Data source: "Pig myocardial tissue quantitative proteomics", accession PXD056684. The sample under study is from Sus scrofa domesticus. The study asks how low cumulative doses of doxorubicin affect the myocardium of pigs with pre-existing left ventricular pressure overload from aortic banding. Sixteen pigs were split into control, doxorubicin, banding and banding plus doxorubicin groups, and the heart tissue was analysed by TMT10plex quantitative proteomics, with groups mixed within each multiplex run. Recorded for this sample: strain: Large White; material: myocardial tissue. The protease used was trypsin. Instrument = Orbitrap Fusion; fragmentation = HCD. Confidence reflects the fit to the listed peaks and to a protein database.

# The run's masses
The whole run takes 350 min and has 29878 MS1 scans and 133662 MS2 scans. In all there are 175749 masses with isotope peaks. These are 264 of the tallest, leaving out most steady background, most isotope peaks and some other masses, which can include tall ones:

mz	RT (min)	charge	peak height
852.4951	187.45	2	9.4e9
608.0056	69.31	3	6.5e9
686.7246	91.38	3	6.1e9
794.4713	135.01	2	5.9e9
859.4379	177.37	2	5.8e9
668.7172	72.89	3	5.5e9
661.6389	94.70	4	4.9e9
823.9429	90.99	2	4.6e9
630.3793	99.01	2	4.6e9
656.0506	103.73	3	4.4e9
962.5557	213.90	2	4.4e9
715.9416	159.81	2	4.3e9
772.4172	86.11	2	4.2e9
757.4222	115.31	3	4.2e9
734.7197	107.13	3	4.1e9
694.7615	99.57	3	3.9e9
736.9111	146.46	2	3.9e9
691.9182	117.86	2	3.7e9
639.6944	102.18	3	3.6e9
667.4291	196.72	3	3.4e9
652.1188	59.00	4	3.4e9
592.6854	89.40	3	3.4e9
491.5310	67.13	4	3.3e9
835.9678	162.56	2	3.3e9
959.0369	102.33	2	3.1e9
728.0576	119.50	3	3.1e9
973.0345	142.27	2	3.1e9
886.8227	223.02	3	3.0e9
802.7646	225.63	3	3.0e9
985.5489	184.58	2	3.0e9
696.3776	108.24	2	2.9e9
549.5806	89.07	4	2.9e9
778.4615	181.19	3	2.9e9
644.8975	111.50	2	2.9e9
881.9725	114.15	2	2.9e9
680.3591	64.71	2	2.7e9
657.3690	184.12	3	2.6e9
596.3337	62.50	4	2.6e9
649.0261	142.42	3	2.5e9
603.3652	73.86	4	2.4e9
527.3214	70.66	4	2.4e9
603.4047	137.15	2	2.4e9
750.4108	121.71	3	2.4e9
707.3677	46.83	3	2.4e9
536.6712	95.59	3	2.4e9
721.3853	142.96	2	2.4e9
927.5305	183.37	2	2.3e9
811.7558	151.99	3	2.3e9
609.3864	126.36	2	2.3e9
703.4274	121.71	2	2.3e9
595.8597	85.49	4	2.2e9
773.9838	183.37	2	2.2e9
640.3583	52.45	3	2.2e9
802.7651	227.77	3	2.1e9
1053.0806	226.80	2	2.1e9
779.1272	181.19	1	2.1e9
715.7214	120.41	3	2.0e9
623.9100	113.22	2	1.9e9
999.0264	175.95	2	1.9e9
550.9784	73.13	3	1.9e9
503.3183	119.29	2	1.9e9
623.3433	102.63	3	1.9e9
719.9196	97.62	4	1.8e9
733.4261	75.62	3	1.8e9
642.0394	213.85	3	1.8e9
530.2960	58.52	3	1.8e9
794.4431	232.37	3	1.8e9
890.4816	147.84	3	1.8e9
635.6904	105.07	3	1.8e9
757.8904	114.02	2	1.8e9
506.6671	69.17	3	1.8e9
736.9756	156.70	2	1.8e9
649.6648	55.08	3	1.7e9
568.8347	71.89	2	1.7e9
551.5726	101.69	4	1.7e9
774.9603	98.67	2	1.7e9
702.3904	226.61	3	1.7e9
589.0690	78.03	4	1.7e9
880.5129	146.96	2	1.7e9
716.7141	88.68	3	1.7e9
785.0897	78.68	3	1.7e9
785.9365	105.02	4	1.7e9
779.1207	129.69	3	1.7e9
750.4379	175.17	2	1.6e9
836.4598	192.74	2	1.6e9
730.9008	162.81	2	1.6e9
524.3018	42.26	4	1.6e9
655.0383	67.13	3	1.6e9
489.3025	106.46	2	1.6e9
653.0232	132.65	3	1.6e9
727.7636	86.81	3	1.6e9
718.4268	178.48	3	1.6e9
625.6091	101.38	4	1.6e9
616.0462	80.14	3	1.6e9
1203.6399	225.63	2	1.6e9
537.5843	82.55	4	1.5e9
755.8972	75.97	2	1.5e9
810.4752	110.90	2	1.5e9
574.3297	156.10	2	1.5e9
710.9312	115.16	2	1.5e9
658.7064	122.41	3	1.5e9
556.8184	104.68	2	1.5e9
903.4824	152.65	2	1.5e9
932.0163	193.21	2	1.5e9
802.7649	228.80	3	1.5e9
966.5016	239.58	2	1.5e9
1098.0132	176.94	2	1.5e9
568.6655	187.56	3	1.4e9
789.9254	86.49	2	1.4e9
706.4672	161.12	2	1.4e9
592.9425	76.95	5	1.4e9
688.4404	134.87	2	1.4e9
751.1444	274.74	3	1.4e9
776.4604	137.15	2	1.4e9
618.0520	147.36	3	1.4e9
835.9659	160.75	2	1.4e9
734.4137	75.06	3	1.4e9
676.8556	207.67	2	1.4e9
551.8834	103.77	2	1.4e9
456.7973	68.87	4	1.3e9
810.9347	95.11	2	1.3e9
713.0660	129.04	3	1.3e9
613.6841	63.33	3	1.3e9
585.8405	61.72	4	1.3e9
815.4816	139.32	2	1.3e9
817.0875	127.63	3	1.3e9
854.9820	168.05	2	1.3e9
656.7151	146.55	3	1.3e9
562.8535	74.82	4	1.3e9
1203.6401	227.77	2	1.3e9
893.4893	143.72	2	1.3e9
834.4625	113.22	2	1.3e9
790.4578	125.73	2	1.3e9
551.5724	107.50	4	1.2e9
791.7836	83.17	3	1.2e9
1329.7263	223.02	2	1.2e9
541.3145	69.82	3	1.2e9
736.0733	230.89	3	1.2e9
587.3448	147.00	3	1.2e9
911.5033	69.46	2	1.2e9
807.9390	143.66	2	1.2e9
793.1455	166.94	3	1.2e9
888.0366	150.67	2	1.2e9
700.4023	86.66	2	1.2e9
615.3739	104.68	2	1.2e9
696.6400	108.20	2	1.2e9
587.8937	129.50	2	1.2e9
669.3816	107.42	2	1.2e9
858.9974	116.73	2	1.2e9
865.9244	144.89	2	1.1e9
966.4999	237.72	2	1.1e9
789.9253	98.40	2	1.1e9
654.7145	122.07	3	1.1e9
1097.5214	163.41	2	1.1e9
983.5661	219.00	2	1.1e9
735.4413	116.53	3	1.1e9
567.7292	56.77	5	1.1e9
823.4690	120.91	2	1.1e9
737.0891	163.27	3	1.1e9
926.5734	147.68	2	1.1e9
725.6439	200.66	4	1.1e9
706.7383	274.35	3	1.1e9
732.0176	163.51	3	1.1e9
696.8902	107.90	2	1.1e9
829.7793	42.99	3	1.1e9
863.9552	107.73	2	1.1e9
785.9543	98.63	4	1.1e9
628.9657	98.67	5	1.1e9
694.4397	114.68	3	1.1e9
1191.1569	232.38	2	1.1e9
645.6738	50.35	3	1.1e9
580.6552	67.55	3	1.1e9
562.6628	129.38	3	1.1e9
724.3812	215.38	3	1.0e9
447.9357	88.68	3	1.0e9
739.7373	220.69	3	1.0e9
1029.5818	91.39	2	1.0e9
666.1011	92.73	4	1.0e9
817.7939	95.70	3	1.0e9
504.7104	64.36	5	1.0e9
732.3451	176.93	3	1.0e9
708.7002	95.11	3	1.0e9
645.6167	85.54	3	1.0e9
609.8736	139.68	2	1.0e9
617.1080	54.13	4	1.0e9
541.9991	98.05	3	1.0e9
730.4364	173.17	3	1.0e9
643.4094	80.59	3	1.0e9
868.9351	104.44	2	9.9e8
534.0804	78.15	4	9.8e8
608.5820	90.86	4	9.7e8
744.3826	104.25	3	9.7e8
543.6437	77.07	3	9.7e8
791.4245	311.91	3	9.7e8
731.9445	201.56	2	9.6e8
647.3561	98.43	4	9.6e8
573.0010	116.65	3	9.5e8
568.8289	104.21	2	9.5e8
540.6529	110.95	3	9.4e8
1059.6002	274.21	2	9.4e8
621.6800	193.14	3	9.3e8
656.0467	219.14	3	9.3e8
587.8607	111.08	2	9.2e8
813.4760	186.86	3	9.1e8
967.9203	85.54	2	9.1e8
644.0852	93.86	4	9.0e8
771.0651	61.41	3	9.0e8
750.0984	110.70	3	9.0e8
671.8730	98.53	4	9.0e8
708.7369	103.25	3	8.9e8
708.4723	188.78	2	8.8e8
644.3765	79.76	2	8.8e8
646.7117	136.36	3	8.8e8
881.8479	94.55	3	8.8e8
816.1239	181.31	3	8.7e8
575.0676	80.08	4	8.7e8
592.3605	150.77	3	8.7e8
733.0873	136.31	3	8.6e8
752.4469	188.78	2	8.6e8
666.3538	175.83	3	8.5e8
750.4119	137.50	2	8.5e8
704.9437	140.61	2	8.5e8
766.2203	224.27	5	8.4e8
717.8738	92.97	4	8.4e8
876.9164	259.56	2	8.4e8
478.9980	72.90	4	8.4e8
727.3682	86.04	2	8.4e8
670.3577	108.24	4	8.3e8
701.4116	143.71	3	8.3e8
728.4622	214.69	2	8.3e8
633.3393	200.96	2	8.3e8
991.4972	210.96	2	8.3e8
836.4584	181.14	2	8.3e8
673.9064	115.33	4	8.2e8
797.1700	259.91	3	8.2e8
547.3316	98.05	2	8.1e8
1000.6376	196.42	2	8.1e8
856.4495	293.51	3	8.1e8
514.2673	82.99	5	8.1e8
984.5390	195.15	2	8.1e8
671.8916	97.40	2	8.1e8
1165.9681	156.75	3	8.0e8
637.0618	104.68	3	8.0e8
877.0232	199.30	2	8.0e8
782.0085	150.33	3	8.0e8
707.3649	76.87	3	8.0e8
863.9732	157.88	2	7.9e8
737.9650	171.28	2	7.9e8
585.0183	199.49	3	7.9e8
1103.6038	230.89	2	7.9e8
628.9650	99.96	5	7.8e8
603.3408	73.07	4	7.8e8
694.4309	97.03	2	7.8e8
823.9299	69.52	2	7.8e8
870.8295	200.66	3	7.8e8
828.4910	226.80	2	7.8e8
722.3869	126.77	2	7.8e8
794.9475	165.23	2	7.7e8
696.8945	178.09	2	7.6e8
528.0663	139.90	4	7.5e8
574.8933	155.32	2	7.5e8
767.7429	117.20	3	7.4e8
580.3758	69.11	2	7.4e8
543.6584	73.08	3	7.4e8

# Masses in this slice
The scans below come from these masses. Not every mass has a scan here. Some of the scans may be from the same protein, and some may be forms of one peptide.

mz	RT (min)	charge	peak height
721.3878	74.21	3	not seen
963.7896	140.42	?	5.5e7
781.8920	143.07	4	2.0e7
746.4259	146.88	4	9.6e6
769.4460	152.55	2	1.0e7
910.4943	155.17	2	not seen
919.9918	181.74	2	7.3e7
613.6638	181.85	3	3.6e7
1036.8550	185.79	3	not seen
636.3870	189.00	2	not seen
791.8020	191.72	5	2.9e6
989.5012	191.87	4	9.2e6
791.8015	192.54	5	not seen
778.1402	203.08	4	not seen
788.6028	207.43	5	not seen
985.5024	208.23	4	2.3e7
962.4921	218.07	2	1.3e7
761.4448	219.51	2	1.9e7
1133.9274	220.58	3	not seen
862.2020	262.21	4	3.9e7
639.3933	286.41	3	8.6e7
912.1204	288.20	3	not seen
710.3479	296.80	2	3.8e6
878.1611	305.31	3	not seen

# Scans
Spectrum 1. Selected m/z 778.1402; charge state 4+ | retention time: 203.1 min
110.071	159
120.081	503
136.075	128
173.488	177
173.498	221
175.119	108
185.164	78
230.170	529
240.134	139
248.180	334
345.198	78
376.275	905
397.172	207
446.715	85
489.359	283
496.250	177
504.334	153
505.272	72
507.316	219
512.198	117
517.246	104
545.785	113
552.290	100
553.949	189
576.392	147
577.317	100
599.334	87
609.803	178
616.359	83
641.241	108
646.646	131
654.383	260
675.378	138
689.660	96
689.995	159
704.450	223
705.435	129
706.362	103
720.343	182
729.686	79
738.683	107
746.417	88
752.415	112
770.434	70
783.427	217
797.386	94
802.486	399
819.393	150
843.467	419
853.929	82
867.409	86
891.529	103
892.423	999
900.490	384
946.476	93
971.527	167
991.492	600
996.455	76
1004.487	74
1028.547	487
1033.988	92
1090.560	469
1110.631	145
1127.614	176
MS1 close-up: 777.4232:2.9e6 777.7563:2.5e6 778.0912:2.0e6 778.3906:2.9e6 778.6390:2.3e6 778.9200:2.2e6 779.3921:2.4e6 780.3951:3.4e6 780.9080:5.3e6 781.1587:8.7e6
Best match: [TMT6plex]-DGDK[TMT6plex]NN[Deamidated]DGRIDYDEFLEFMK[TMT6plex] (0.55); or [TMT6plex]-DGDK[TMT6plex]N[Deamidated]NDGRIDYDEFLEFMK[TMT6plex] (0.40)
Too few site-determining ions to place the modification firmly.
Explained peaks (top candidate): F immonium (120.081), Y immonium (136.075), whole tag (230.170), b1 (345.198), y1 (376.275), y2 (507.316), b3 (517.246), b6^2 (552.290), b11^3 (553.949), b7^2 (609.803), b13^3 (646.646), y3 (654.383), b14^3 (689.660), b14^3 iso1 (689.995), b15^3 (738.683), y4 (783.427), b17^3 (819.393), y13^2 (946.476), b5-NH3 (971.527), b14^2 (1033.988)

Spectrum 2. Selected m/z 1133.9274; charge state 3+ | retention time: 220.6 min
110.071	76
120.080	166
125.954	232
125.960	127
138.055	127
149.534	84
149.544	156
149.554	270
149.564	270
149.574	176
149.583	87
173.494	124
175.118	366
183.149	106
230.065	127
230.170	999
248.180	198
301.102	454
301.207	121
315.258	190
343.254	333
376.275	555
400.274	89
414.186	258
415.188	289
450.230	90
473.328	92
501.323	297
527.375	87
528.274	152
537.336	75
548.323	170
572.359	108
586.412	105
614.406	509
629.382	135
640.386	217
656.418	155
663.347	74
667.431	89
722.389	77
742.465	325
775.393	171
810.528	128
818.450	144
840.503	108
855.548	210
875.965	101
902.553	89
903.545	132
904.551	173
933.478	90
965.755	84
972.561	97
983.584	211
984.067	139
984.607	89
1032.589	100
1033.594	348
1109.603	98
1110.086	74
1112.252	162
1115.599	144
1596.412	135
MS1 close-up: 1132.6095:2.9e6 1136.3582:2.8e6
Best match: [TMT6plex]-IM[Oxidation]LQATGETITEDDIEELMK[TMT6plex]DGDK[TMT6plex] picked at isotope +1 (0.75)
Explained peaks: whole tag (230.170), a1 (315.258), b1 (343.254), y1 (376.275), y3 (548.323), y4 (663.347), b4-CH4SO (667.431), y10^2 (818.450), y11^2 (875.965), y12^2 (933.478), parent-CH4SO^3 (1112.252)

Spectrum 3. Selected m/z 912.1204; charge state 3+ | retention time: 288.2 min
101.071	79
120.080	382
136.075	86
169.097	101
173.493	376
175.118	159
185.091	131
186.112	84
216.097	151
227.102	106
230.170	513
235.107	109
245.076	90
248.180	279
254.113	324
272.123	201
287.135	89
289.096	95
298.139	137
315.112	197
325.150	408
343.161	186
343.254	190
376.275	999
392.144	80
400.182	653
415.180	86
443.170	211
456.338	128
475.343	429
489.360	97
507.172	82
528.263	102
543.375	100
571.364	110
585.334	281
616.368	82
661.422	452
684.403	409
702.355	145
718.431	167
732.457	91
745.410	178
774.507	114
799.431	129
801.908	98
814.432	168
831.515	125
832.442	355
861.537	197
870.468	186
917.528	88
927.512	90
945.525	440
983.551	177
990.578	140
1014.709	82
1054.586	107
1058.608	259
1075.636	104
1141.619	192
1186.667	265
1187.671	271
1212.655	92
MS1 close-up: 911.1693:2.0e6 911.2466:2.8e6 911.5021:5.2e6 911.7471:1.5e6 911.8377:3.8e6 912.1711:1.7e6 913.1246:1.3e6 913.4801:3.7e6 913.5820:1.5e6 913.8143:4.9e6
Best match: [Acetyl]-AASAGAPAPAEGSEEALASALADVPELAR (0.90)
Explained peaks: y1 (175.118), b2 (185.091), int. SAG (216.097), b3-H2O (254.113), b3 (272.123), int. ASAG (287.135), int. PAE (298.139), b4-H2O (325.150), b4 (343.161), b5 (400.182), y5 (585.334), y6 (684.403), y7 (799.431), y8 (870.468), y9 (983.551), y10 (1054.586), y11 (1141.619), y12 (1212.655)
Likely also present: [TMT6plex]-LLC[Carbamidomethyl]ESLLQPGC[Carbamidomethyl]QLESLWVK[TMT6plex] (3+, m/z 911.17): y1 (376.275), b2 (456.338), y2 (475.343), b3 (616.368), y3 (661.422), b4 (745.410), y4 (774.507), b5 (832.442), y5 (861.537), b6 (945.525), y6 (990.578), b7 (1058.608), b8 (1186.667)

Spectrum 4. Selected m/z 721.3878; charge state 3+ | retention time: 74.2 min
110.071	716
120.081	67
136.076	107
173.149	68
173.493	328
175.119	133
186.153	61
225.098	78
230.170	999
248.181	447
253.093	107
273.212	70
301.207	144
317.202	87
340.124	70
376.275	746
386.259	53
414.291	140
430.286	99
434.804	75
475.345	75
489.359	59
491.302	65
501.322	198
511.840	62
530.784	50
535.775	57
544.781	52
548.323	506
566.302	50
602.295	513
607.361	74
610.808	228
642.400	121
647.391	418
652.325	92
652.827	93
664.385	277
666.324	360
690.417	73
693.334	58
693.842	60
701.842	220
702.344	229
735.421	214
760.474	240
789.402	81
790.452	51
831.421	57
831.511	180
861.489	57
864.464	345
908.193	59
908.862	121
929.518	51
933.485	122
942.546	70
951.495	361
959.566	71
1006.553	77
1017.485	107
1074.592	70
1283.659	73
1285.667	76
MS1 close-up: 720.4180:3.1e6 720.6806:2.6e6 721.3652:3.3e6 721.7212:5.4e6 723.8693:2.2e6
Best match: [TMT6plex]-SIAYAESHDQALVGDK[TMT6plex] (0.99)
Explained peaks: H immonium (110.071), Y immonium (136.076), int. SH (225.098), whole tag (230.170), int. HD (253.093), b1 (317.202), int. SHD (340.124), y1 (376.275), b2 (430.286), y2 (491.302), b3 (501.322), b8-H2O^2 (535.775), b8^2 (544.781), y3 (548.323), b9^2 (602.295), y4 (647.391), b4 (664.385), b10^2 (666.324), b11-NH3^2 (693.334), b11^2 (701.842), b11^2 iso1 (702.344), b5 (735.421), y5 (760.474), y13^2 (831.421), y6 (831.511), b6 (864.464), b7-H2O (933.485), y7-NH3 (942.546), b7 (951.495), y7 (959.566), y8 (1074.592)

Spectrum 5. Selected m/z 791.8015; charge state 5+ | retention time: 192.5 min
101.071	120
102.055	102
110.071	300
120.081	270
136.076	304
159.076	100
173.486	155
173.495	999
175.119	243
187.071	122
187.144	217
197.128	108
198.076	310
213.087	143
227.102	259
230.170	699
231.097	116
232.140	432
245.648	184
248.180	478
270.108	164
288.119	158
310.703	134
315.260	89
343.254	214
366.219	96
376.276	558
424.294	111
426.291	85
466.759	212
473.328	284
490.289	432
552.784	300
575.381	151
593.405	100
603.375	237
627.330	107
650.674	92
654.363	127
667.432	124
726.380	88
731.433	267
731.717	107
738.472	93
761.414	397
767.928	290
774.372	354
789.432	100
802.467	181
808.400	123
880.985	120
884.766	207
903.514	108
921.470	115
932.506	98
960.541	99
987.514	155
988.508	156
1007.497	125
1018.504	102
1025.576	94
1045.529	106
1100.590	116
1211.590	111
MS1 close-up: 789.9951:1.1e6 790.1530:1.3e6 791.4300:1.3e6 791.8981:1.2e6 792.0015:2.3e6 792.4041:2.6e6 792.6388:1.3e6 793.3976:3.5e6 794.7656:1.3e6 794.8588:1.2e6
Best match: [TMT6plex]-IM[Oxidation]LQATGETITEDDIEELMK[TMT6plex]DGDK[TMT6plex]NNDGR (0.99)
Explained peaks: Q immonium (101.071), E immonium (102.055), y1 (175.119), whole tag (230.170), y2 (232.140), int. TGE-H2O (270.108), int. TGE (288.119), a1 (315.260), b1 (343.254), b2-CH4SO (426.291), y6^2 (466.759), b2 (490.289), y8^2 (552.784), a3 (575.381), b3 (603.375), y13^3 (650.674), b4-CH4SO (667.432), b4 (731.433), b5-CH4SO (738.472), b5 (802.467), y19^3 (884.766), b6 (903.514), y6 (932.506), b7 (960.541), b8-CH4SO (1025.576), y17^2 (1211.590)

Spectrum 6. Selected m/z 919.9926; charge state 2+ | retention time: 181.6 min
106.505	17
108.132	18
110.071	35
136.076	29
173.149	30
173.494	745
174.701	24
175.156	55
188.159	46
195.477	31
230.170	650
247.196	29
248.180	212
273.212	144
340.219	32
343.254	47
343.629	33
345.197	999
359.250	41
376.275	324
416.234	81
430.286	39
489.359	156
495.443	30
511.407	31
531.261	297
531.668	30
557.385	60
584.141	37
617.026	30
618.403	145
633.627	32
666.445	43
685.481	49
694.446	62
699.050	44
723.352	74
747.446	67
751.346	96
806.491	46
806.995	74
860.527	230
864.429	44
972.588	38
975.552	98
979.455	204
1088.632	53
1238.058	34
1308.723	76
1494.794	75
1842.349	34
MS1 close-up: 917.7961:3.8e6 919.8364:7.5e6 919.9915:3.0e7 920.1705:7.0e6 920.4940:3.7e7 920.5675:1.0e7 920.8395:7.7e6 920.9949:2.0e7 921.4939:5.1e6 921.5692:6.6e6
Best match: [TMT6plex]-N[Deamidated]ADGYIDLEELK[TMT6plex] (0.99)
Explained peaks: Y immonium (136.076), whole tag (230.170), b1 (345.197), y1-NH3 (359.250), y1 (376.275), b2 (416.234), y2 (489.359), b3 (531.261), y3 (618.403), a5 (723.352), y4 (747.446), b5 (751.346), y5 (860.527), b6 (864.429), y6 (975.552), b7 (979.455), y7 (1088.632), y9 (1308.723), y11 (1494.794)

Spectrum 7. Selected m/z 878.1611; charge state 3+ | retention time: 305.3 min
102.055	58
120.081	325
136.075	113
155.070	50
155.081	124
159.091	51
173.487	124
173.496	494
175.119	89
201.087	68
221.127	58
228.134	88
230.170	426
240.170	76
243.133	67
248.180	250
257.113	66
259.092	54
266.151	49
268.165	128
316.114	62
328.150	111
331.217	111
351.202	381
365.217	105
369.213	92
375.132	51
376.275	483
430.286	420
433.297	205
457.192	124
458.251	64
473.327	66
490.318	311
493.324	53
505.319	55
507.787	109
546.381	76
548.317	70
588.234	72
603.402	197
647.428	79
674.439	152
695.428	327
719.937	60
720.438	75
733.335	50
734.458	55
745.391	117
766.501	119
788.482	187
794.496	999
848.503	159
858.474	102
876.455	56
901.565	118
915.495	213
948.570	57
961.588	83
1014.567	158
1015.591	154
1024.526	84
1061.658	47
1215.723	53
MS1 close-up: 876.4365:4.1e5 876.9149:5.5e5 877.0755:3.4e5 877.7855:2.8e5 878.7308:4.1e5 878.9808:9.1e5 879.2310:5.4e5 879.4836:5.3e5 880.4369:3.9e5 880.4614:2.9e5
Best match: [TMT6plex]-GTDELLGVMDQVAIINSTLGK[TMT6plex] (0.99)
Explained peaks: E immonium (102.055), whole tag (230.170), y1 (376.275), y2 (433.297), y3 (546.381), y4 (647.428), y5 (734.458), b5 (745.391), y6 (848.503), b6 (858.474), b7 (915.495), y7 (961.588), b8 (1014.567)
Likely also present: [TMT6plex]-TVPPAVPGITFLSGGQSEEEASINLNAINK[TMT6plex] (4+, m/z 878.73): b2 (430.286), y2 (490.318), y3 (603.402), y4 (674.439), b5 (695.428), y5 (788.482), b6 (794.496), y6 (901.565), b8 (948.570), b9 (1061.658), y9 (1215.723)

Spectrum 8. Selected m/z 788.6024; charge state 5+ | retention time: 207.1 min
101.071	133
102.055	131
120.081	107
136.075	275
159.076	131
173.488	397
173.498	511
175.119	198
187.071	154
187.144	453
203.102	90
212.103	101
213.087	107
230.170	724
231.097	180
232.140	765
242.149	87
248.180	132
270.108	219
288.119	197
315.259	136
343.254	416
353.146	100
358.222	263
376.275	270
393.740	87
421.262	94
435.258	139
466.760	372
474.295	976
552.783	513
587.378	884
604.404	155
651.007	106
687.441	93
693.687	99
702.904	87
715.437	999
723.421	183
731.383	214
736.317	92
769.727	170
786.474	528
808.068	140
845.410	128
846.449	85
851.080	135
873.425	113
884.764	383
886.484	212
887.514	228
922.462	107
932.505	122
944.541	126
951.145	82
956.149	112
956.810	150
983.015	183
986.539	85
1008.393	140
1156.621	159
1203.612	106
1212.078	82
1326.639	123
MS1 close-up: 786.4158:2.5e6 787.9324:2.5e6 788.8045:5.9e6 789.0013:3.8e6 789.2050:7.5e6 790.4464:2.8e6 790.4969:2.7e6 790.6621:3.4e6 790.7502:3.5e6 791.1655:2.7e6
Relative to scan 5, the neutral mass is about 16.00 Da lighter. Shared peaks include scan 5's b1, y1, y2, y6, y6^2, y8^2 and y19^3. Moved by the same mass: that scan's b2 to 474.295, b3 to 587.378, b4 to 715.437, b5 to 786.474, b6 to 887.514.
Best match: [TMT6plex]-IMLQATGETITEDDIEELMK[TMT6plex]DGDK[TMT6plex]NNDGR (0.99)
Explained peaks: Q immonium (101.071), E immonium (102.055), int. TG (159.076), y1 (175.119), int. GE (187.071), int. ET-CO (203.102), int. ET-H2O (213.087), whole tag (230.170), int. ET (231.097), y2 (232.140), int. LQ (242.149), int. TGE-H2O (270.108), int. TGE (288.119), a1 (315.259), b1 (343.254), y6^2 (466.760), b2 (474.295), y8^2 (552.783), b3 (587.378), a4 (687.441), y14^3 (693.687), b4 (715.437), y15^3 (731.383), y16^3 (769.727), b5 (786.474), y17^3 (808.068), y18^3 (851.080), y19^3 (884.764), b6 (887.514), y20^3 (922.462), y6 (932.505), b7 (944.541), y21^3 (956.149), b9-H2O (1156.621), y19^2 (1326.639)

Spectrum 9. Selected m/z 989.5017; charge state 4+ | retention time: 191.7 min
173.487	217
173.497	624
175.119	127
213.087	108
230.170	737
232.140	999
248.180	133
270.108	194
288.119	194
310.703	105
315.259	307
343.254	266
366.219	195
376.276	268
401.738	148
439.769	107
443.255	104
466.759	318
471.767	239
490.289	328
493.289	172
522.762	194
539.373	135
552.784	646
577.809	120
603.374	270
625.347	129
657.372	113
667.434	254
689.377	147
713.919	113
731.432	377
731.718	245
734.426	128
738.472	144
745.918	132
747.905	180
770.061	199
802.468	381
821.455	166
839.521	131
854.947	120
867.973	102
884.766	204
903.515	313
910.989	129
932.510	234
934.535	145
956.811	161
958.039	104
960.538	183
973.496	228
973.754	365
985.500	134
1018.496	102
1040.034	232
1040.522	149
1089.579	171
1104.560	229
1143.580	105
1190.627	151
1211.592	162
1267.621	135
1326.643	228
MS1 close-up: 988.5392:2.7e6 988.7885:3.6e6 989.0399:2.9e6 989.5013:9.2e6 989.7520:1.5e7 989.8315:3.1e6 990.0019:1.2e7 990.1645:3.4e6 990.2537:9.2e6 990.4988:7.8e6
Same neutral mass as scan 5, at another charge. Shared peaks include that scan's b7, y1, y2, y6, y6^2, y8^2, y17^2 and y19^3.
Best match: [TMT6plex]-IM[Oxidation]LQATGETITEDDIEELMK[TMT6plex]DGDK[TMT6plex]NNDGR (0.99)
Explained peaks: y1 (175.119), whole tag (230.170), y2 (232.140), int. TGE-H2O (270.108), int. TGE (288.119), a1 (315.259), b1 (343.254), y6^2 (466.759), b2 (490.289), b3-CH4SO (539.373), y8^2 (552.784), b3 (603.374), b4-CH4SO (667.434), b4 (731.432), b5-CH4SO (738.472), b5 (802.468), b6-CH4SO (839.521), y19^3 (884.766), b6 (903.515), y12^2 (910.989), y6 (932.510), b7 (960.538), parent-CH4SO^4 (973.496), parent-CH4SO^4 iso1 (973.754), y14^2 (1040.034), b8 (1089.579), y8 (1104.560), b9 (1190.627), y17^2 (1211.592), y19^2 (1326.643)

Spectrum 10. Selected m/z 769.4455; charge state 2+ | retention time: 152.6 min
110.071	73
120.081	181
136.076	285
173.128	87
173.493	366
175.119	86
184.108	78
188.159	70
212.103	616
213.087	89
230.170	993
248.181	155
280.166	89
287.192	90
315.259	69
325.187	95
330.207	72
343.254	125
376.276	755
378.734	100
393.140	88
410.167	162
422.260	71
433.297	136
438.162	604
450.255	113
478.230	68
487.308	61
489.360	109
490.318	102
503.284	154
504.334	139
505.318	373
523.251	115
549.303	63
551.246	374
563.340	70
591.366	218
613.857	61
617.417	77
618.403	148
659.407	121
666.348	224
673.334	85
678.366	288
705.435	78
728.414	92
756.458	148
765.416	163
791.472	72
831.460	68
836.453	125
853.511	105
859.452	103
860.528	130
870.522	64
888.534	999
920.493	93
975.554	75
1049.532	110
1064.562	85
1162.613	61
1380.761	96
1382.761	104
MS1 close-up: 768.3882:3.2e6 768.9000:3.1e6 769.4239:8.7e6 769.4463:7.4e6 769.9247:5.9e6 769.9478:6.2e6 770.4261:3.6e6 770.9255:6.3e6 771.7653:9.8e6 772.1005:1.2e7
Compared with scan 6, the neutral mass is about 301.09 Da lighter. Shared peaks include that scan's y1, y2, y3, y5 and y6. Shifted by that mass: scan 6's b5 to 450.255 (b2 here), b6 to 563.340 (b3 here), b7 to 678.366 (b4 here).
Best match: [TMT6plex]-GYIDLEELK[TMT6plex] (0.99)
Explained peaks: Y immonium (136.076), whole tag (230.170), b1 (287.192), y1 (376.276), a2 (422.260), b2 (450.255), y2 (489.360), b3 (563.340), y3 (618.403), b4 (678.366), y5 (860.528), b6 (920.493), y6 (975.554), b7 (1049.532), b8 (1162.613)

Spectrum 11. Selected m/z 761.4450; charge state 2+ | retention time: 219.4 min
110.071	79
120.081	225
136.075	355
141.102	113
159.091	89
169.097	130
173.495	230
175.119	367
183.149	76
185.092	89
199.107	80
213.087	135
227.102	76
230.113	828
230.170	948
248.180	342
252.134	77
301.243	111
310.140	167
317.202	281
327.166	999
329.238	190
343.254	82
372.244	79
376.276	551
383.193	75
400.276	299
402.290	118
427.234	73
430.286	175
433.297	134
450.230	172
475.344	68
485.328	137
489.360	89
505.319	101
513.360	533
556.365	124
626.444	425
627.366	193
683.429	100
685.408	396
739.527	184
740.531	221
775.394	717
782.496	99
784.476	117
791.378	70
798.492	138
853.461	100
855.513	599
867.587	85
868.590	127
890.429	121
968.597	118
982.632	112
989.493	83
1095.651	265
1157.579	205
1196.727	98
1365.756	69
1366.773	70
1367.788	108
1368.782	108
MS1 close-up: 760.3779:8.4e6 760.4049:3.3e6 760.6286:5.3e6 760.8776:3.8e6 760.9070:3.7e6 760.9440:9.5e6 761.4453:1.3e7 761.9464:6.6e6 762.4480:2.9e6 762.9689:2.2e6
Best match: [TMT6plex]-VALILQNVDPPN (0.99)
Explained peaks: y2-NH3 (213.087), y2 (230.113), whole tag (230.170), a1 (301.243), y3-NH3 (310.140), y3 (327.166), b1 (329.238), b2 (400.276), b3 (513.360), b4 (626.444), b5 (739.527), b6 (867.587)

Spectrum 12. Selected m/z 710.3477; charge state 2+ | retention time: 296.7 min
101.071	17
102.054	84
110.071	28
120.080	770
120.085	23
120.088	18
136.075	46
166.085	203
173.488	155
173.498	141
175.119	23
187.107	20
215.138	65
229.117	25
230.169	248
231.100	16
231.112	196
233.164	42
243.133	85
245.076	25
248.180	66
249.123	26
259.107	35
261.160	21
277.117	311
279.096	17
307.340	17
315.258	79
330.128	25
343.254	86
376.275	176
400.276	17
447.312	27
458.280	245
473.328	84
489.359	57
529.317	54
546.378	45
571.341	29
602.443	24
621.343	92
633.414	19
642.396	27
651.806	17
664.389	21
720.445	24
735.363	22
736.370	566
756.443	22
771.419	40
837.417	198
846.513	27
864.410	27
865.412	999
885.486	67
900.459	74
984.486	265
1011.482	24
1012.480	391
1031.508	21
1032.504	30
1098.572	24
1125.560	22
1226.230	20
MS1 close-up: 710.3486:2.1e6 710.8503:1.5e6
Best match: [TMT6plex]-IDYDEFLEF (0.99)
Explained peaks: E immonium (102.054), F immonium (120.080), Y immonium (136.075), y1 (166.085), int. LE-CO (215.138), whole tag (230.169), int. FL-CO (233.164), int. LE (243.133), int. DE (245.076), int. FL (261.160), y2-H2O (277.117), int. DY (279.096), a1 (315.258), b1 (343.254), b2 (458.280), b3 (621.343), b4 (736.370), a5 (837.417), b5 (865.412), a6 (984.486), b6 (1012.480), b7 (1125.560)

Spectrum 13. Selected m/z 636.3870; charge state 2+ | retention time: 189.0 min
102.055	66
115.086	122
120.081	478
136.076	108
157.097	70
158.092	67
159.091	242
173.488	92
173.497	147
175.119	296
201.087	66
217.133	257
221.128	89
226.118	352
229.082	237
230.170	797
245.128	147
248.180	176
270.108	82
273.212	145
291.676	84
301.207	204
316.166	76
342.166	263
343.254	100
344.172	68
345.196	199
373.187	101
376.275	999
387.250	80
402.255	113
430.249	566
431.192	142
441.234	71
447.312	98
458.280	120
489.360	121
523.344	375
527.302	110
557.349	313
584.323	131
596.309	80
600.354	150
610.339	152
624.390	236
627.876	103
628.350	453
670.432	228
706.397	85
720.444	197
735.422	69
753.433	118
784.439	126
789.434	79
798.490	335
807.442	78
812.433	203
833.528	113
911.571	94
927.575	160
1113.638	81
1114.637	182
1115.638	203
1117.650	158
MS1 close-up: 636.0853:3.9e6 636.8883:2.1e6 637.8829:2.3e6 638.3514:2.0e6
Best match: [TMT6plex]-DLVLQLWR (0.99)
Explained peaks: y1-NH3 (158.092), W immonium (159.091), y1 (175.119), whole tag (230.170), y2-NH3 (344.172), b1 (345.196), b2 (458.280), b3 (557.349), parent-NH3^2 (627.876), b4 (670.432), b5 (798.490), b6 (911.571), y7 (927.575)
Likely also present: [TMT6plex]-AEPTPSPQFPFADTAETFK[TMT6plex] (4+, m/z 635.58): y1 (376.275), b2 (430.249), y2 (523.344), b3 (527.302), y3 (624.390), b4 (628.350), y4 (753.433), b6 (812.433)

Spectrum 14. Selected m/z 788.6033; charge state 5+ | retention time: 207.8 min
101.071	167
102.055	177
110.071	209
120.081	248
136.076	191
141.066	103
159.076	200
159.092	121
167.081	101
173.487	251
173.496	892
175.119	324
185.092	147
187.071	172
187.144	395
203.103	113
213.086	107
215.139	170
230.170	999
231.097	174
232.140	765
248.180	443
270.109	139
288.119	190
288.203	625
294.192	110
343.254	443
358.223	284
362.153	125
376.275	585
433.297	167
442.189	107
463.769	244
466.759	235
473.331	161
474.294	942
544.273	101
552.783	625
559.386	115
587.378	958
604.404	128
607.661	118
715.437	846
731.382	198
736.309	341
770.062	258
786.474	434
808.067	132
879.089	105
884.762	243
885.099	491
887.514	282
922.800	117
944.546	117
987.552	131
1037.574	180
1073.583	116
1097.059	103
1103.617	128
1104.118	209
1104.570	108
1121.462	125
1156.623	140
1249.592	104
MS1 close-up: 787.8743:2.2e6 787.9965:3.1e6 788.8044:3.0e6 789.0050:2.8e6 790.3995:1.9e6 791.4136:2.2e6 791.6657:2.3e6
The same precursor as scan 8. Shared peaks include that scan's b7, y1, y2, y6^2, y8^2, y15^3, y17^3 and y19^3.
Best match: [TMT6plex]-IMLQATGETITEDDIEELMK[TMT6plex]DGDK[TMT6plex]NNDGR (0.99)
Explained peaks: Q immonium (101.071), E immonium (102.055), int. TG-H2O (141.066), int. TG (159.076), y1 (175.119), int. GE (187.071), int. TI-CO (187.144), int. ET-CO (203.103), int. ET-H2O (213.086), int. TI (215.139), whole tag (230.170), int. ET (231.097), y2 (232.140), int. TGE-H2O (270.109), int. TGE (288.119), b1 (343.254), y6^2 (466.759), b2 (474.294), y8-NH3^2 (544.273), y8^2 (552.783), a3 (559.386), b3 (587.378), y12^3 (607.661), b4 (715.437), y15^3 (731.382), b5 (786.474), y17^3 (808.067), y19^3 (884.762), y19^3 iso1 (885.099), b6 (887.514), b7 (944.546), b8 (1073.583), b9-H2O (1156.623)

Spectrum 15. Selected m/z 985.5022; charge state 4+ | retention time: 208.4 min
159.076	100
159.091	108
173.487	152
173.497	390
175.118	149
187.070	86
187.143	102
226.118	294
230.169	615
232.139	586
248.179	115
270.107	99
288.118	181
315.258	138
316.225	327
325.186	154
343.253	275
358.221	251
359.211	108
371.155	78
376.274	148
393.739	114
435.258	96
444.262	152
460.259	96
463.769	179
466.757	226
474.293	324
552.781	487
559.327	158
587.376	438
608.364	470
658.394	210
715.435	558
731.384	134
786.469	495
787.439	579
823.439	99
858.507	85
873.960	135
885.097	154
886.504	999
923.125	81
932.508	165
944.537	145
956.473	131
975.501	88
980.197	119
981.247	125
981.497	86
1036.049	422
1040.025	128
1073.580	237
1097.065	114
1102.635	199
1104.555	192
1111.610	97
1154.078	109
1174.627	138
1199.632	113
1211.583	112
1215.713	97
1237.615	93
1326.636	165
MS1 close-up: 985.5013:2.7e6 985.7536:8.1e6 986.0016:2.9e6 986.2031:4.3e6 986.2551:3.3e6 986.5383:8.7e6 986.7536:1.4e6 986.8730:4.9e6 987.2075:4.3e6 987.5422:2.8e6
The same neutral mass as scan 14, at another charge. Recurring here: scan 14's b5, b7, b8, y1, y2, y6^2, y8^2 and y15^3.
Best match: [TMT6plex]-IMLQATGETITEDDIEELMK[TMT6plex]DGDK[TMT6plex]NNDGR (0.99)
Explained peaks: y1 (175.118), whole tag (230.169), y2 (232.139), int. TGE-H2O (270.107), int. TGE (288.118), a1 (315.258), b1 (343.253), y6^2 (466.757), b2 (474.293), y8^2 (552.781), b3 (587.376), b4 (715.435), y15^3 (731.384), b5 (786.469), y6 (932.508), b7 (944.537), y13^2 (975.501), parent-NH3^4 (981.247), parent-NH3^4 iso1 (981.497), y14^2 (1040.025), b8 (1073.580), y8 (1104.555), y16^2 (1154.078), b9 (1174.627), y17^2 (1211.583), y19^2 (1326.636)

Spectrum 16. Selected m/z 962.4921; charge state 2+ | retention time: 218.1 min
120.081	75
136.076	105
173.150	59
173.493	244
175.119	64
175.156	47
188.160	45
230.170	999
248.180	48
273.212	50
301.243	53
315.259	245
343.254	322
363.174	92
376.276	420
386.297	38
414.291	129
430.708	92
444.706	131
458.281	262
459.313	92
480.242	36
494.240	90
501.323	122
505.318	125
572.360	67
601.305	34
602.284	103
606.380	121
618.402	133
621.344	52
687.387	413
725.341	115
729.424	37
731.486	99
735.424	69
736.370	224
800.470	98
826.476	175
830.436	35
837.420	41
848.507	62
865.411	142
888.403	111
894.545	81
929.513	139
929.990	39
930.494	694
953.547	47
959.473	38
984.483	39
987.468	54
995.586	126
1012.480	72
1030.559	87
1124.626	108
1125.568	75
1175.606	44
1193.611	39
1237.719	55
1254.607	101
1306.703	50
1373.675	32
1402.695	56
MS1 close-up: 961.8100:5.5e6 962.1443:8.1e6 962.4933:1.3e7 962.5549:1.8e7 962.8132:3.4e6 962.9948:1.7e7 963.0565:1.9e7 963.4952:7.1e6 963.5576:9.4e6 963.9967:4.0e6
Relative to scan 12, this peptide measures about 504.29 Da heavier. Shared peaks include that scan's b1, b2, b3, b4, b5, b6 and b7.
Best match: [TMT6plex]-IDYDEFLEFM[Oxidation]K[TMT6plex] (0.99)
Explained peaks: F immonium (120.081), Y immonium (136.076), whole tag (230.170), a1 (315.259), b1 (343.254), y1 (376.276), b2 (458.281), y2-CH4SO (459.313), y3-CH4SO (606.380), b3 (621.344), y9-NH3^2 (725.341), y4-CH4SO (735.424), b4 (736.370), a5 (837.420), y5-CH4SO (848.507), b5 (865.411), parent-CH4SO^2 (930.494), a6 (984.483), b6 (1012.480), b7 (1125.568), b8 (1254.607)
Likely also present: [TMT6plex]-LASADIETYLLEK[TMT6plex] (2+, m/z 962.56): b2 (414.291), b3 (501.323), y2 (505.318), b4 (572.360), y3 (618.402), b5 (687.387), y4 (731.486), b6 (800.470), y5 (894.545), b7 (929.513), b8 (1030.559), y8 (1237.719), b10 (1306.703)

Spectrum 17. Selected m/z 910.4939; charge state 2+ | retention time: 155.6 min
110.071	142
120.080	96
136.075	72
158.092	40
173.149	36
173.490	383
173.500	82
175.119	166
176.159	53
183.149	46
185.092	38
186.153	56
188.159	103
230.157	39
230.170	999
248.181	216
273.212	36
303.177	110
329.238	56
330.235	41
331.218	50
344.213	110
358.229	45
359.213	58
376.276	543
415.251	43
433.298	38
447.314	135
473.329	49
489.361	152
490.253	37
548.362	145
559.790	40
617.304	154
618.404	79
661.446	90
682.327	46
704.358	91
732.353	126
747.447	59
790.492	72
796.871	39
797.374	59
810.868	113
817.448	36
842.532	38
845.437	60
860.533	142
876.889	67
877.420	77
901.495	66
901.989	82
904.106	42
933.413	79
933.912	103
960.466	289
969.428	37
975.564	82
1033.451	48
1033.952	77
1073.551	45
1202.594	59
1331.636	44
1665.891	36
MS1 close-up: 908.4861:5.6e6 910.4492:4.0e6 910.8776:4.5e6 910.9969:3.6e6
Compared with scan 6, this peptide measures about 19.00 Da lighter. Recurring here: scan 6's y1, y2, y3, y4, y5 and y6. Moved by the same mass: that scan's b5 to 732.353, b6 to 845.437, b7 to 960.466.
Best match: [TMT6plex]-NAD[Dehydrated]GYIDLEELK[TMT6plex] (0.85)
Explained peaks: Y immonium (136.075), whole tag (230.170), b1 (344.213), y1 (376.276), b2 (415.251), y2 (489.361), y3 (618.404), a5 (704.358), b5 (732.353), y4 (747.447), a6 (817.448), b6 (845.437), y5 (860.533), parent-H2O^2 (901.495), parent-NH3^2 (901.989), b7 (960.466), y6 (975.564), b8 (1073.551), b9 (1202.594), b10 (1331.636)

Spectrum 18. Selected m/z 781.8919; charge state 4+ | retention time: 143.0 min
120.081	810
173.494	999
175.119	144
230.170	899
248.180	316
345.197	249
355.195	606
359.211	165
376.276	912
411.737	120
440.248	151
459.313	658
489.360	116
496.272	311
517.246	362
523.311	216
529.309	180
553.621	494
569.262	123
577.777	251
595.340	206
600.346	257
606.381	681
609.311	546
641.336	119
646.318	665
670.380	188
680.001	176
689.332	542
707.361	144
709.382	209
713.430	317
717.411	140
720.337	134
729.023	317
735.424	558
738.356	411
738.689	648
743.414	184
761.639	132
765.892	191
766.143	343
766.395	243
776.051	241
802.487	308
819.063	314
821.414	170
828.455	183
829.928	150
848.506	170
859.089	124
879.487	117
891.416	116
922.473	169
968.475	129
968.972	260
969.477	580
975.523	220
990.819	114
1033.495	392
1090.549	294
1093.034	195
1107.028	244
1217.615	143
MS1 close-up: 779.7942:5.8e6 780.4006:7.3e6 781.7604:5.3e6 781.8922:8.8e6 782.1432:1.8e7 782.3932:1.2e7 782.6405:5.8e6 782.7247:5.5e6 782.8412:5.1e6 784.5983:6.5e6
Best match: [TMT6plex]-DGDK[TMT6plex]NNDGRIDYDEFLEFM[Oxidation]K[TMT6plex] (0.99)
Explained peaks: F immonium (120.081), whole tag (230.170), b1 (345.197), y1 (376.276), y2-CH4SO (459.313), b3 (517.246), y2 (523.311), b11^3 (553.621), y3-CH4SO (606.381), b7^2 (609.311), b13^3 (646.318), y3 (670.380), b14^3 (689.332), b9-NH3^2 (707.361), y4-CH4SO (735.424), b15^3 (738.356), b15^3 iso1 (738.689), parent-CH4SO^4 (765.892), parent-CH4SO^4 iso1 (766.143), parent-CH4SO^4 iso2 (766.395), b16^3 (776.051), b17^3 (819.063), b11-NH3^2 (821.414), b11^2 (829.928), y5-CH4SO (848.506), b13^2 (968.972), b13^2 iso1 (969.477), b14^2 (1033.495), b15^2 (1107.028), b7 (1217.615)

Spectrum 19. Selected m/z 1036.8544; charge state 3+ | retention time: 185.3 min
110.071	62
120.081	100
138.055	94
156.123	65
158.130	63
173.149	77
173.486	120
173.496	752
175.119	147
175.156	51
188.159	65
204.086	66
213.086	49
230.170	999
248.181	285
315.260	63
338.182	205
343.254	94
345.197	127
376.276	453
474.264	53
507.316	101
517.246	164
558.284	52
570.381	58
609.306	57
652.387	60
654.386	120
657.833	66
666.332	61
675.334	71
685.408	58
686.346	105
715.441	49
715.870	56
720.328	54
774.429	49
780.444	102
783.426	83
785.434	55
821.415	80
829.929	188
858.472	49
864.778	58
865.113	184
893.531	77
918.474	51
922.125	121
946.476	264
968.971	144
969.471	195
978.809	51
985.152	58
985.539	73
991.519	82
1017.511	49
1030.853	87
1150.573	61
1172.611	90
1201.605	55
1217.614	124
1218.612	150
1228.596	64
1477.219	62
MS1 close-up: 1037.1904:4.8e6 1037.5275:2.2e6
Against scan 18, this peptide measures about 16.00 Da lighter. The peaks in common include scan 18's b1, b3, b7, b7^2, b11^2, b13^2 and y1. Shifted by that mass: that scan's y2 to 507.316, y3 to 654.386.
Best match: [TMT6plex]-DGDK[TMT6plex]NNDGRIDYDEFLEFMK[TMT6plex] (0.99)
Explained peaks: F immonium (120.081), whole tag (230.170), b1 (345.197), y1 (376.276), y2 (507.316), b3 (517.246), b7^2 (609.306), y3 (654.386), b9^2 (715.870), y4 (783.426), b11-NH3^2 (821.415), b11^2 (829.929), y17^3 (864.778), y19^3 (922.125), y13^2 (946.476), b13^2 (968.971), b13^2 iso1 (969.471), parent-H2O^3 (1030.853), y7 (1172.611), b7 (1217.614), b7 iso1 (1218.612)

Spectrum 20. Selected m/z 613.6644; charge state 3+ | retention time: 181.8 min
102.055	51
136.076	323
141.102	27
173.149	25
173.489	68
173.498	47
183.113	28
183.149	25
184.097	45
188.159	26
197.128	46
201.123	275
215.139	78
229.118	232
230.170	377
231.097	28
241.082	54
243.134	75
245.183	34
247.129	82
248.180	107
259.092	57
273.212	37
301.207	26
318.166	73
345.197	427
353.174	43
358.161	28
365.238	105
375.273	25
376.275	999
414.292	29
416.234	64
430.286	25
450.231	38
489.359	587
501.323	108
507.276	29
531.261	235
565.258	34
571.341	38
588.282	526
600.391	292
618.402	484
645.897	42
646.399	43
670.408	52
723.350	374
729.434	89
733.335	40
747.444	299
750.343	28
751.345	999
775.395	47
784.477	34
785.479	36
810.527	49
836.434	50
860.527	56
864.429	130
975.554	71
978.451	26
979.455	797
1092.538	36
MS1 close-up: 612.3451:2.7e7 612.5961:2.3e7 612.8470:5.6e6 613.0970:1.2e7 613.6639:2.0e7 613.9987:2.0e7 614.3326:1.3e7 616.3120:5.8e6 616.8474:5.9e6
The same neutral mass as scan 6, at another charge and at about the same time. Recurring here: that scan's b6, b7, y1, y2, y3, y4, y5 and y6.
Best match: [TMT6plex]-N[Deamidated]ADGYIDLEELK[TMT6plex] (0.99)
Explained peaks: E immonium (102.055), Y immonium (136.076), int. ID-CO (201.123), int. LE-CO (215.139), int. ID (229.118), whole tag (230.170), int. EE-CO (231.097), int. EE-H2O (241.082), int. LE (243.134), y2^2 (245.183), int. EE (259.092), b1 (345.197), int. DLE (358.161), y1 (376.275), b2 (416.234), y2 (489.359), b3 (531.261), b4 (588.282), y3-H2O (600.391), y3 (618.402), a5 (723.350), y4-H2O (729.434), b5-H2O (733.335), y4 (747.444), b5 (751.345), a6 (836.434), y5 (860.527), b6 (864.429), y6 (975.554), b7 (979.455), b8 (1092.538)

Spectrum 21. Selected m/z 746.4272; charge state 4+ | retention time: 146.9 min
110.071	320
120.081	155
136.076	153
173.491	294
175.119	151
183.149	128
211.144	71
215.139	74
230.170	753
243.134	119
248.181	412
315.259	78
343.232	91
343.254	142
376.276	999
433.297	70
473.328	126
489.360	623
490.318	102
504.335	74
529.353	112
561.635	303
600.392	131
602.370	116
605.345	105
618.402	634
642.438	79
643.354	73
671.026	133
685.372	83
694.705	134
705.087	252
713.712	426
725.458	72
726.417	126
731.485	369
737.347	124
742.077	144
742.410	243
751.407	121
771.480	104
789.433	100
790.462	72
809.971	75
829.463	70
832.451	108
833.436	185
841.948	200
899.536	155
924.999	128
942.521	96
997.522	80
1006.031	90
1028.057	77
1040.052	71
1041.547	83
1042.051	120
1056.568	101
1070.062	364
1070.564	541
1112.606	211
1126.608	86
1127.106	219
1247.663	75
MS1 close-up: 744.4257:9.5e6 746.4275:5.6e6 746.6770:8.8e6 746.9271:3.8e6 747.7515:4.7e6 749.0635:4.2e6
Best match: [TMT6plex]-IVSRPEELREEDIGTGAGLLEIK[TMT6plex] (0.99)
Explained peaks: int. EL-CO (215.139), whole tag (230.170), int. EL (243.134), a1 (315.259), b4^2 (343.232), b1 (343.254), y1 (376.276), y2 (489.360), b3 (529.353), b12^3 (561.635), y3-H2O (600.392), y3 (618.402), b16^3 (671.026), b17^3 (694.705), b18^3 (713.712), y4 (731.485), b19^3 (751.407), b12-NH3^2 (833.436), b12^2 (841.948), b16-NH3^2 (997.522), b16^2 (1006.031), y17-NH3^2 (1028.057), b17^2 (1041.547), b17^2 iso1 (1042.051), b18^2 (1070.062), b18^2 iso1 (1070.564), b19^2 (1126.608), b19^2 iso1 (1127.106), b21^2 (1247.663)

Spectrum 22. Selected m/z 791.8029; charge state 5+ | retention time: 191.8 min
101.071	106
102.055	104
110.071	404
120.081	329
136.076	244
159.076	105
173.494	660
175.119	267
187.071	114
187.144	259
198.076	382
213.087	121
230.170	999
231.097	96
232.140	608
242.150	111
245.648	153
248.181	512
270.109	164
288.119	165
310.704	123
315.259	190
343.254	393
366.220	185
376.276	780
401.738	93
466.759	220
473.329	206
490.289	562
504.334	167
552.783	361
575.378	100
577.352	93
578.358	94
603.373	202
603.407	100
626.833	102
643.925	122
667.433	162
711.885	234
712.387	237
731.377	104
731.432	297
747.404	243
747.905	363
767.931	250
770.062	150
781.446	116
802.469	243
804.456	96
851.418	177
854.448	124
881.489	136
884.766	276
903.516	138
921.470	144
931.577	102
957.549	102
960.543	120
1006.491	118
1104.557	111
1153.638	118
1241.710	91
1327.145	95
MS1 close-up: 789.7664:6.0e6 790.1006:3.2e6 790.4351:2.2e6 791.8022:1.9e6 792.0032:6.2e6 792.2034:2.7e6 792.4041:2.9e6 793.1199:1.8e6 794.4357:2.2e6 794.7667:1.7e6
Same neutral mass as scan 9, in a different charge state and at about the same time. Shared peaks include that scan's b6, b7, y1, y2, y6^2, y8, y8^2 and y19^3.
Best match: [TMT6plex]-IM[Oxidation]LQATGETITEDDIEELMK[TMT6plex]DGDK[TMT6plex]NNDGR (0.99)
Explained peaks: Q immonium (101.071), E immonium (102.055), y1 (175.119), whole tag (230.170), y2 (232.140), int. TGE-H2O (270.109), int. TGE (288.119), a1 (315.259), b1 (343.254), y6^2 (466.759), b2 (490.289), y8^2 (552.783), a3 (575.378), b3 (603.373), b4-CH4SO (667.433), y15^3 (731.377), b4 (731.432), b5 (802.469), y11^2 (854.448), y19^3 (884.766), b6 (903.516), b7 (960.543), y8 (1104.557)

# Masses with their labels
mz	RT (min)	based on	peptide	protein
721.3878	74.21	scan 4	[TMT6plex]-SIAYAESHDQALVGDK[TMT6plex]	GBE1
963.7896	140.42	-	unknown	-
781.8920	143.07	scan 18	[TMT6plex]-DGDK[TMT6plex]NNDGRIDYDEFLEFM[Oxidation]K[TMT6plex]	TNNC1
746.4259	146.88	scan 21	[TMT6plex]-IVSRPEELREEDIGTGAGLLEIK[TMT6plex]	T-complex protein 1 subunit gamma (A0A480WDC3)
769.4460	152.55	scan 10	[TMT6plex]-GYIDLEELK[TMT6plex]	TNNC1
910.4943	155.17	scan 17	[TMT6plex]-NAD[Dehydrated]GYIDLEELK[TMT6plex]	TNNC1
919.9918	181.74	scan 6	[TMT6plex]-N[Deamidated]ADGYIDLEELK[TMT6plex]	TNNC1
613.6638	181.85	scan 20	[TMT6plex]-N[Deamidated]ADGYIDLEELK[TMT6plex]	TNNC1
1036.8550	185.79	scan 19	[TMT6plex]-DGDK[TMT6plex]NNDGRIDYDEFLEFMK[TMT6plex]	TNNC1
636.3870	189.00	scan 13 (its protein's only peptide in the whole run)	[TMT6plex]-DLVLQLWR	Transmembrane protein 177 (A0A480TK85) (rests on one peptide)
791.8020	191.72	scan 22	[TMT6plex]-IM[Oxidation]LQATGETITEDDIEELMK[TMT6plex]DGDK[TMT6plex]NNDGR	TNNC1
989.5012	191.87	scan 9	[TMT6plex]-IM[Oxidation]LQATGETITEDDIEELMK[TMT6plex]DGDK[TMT6plex]NNDGR	TNNC1
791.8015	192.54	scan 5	[TMT6plex]-IM[Oxidation]LQATGETITEDDIEELMK[TMT6plex]DGDK[TMT6plex]NNDGR	TNNC1
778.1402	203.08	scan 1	[TMT6plex]-DGDK[TMT6plex]NN[Deamidated]DGRIDYDEFLEFMK[TMT6plex] (site uncertain)	TNNC1
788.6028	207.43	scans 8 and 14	[TMT6plex]-IMLQATGETITEDDIEELMK[TMT6plex]DGDK[TMT6plex]NNDGR	TNNC1
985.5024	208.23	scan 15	[TMT6plex]-IMLQATGETITEDDIEELMK[TMT6plex]DGDK[TMT6plex]NNDGR	TNNC1
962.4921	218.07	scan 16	[TMT6plex]-IDYDEFLEFM[Oxidation]K[TMT6plex]	TNNC1
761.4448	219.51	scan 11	[TMT6plex]-VALILQNVDPPN	GBE1
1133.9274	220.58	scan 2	[TMT6plex]-IM[Oxidation]LQATGETITEDDIEELMK[TMT6plex]DGDK[TMT6plex] picked at isotope +1 (uncertain)	TNNC1, if the peptide is right
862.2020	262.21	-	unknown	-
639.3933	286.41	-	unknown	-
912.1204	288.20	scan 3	[Acetyl]-AASAGAPAPAEGSEEALASALADVPELAR	GBE1
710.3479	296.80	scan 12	[TMT6plex]-IDYDEFLEF	TNNC1
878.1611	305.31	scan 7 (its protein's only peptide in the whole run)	[TMT6plex]-GTDELLGVMDQVAIINSTLGK[TMT6plex]	Glycine C-acetyltransferase (A0A8D2C477) (rests on one peptide)

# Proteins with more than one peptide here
- Scans 1, 5, 6, 8, 9, 10, 12, 14, 15, 16, 17, 18, 19, 20 and 22: 6 peptides of Troponin C, slow skeletal and cardiac muscles (TNNC1, P63317). These scans cover residues 107-158 of its 161 residues. Scan 2 may belong here too.
- Scans 3, 4 and 11: 3 peptides of 1,4-alpha-glucan-branching enzyme (GBE1, A0A4X1UK09). These scans cover residues 2-30, 473-488 and 691-702 of its 702 residues.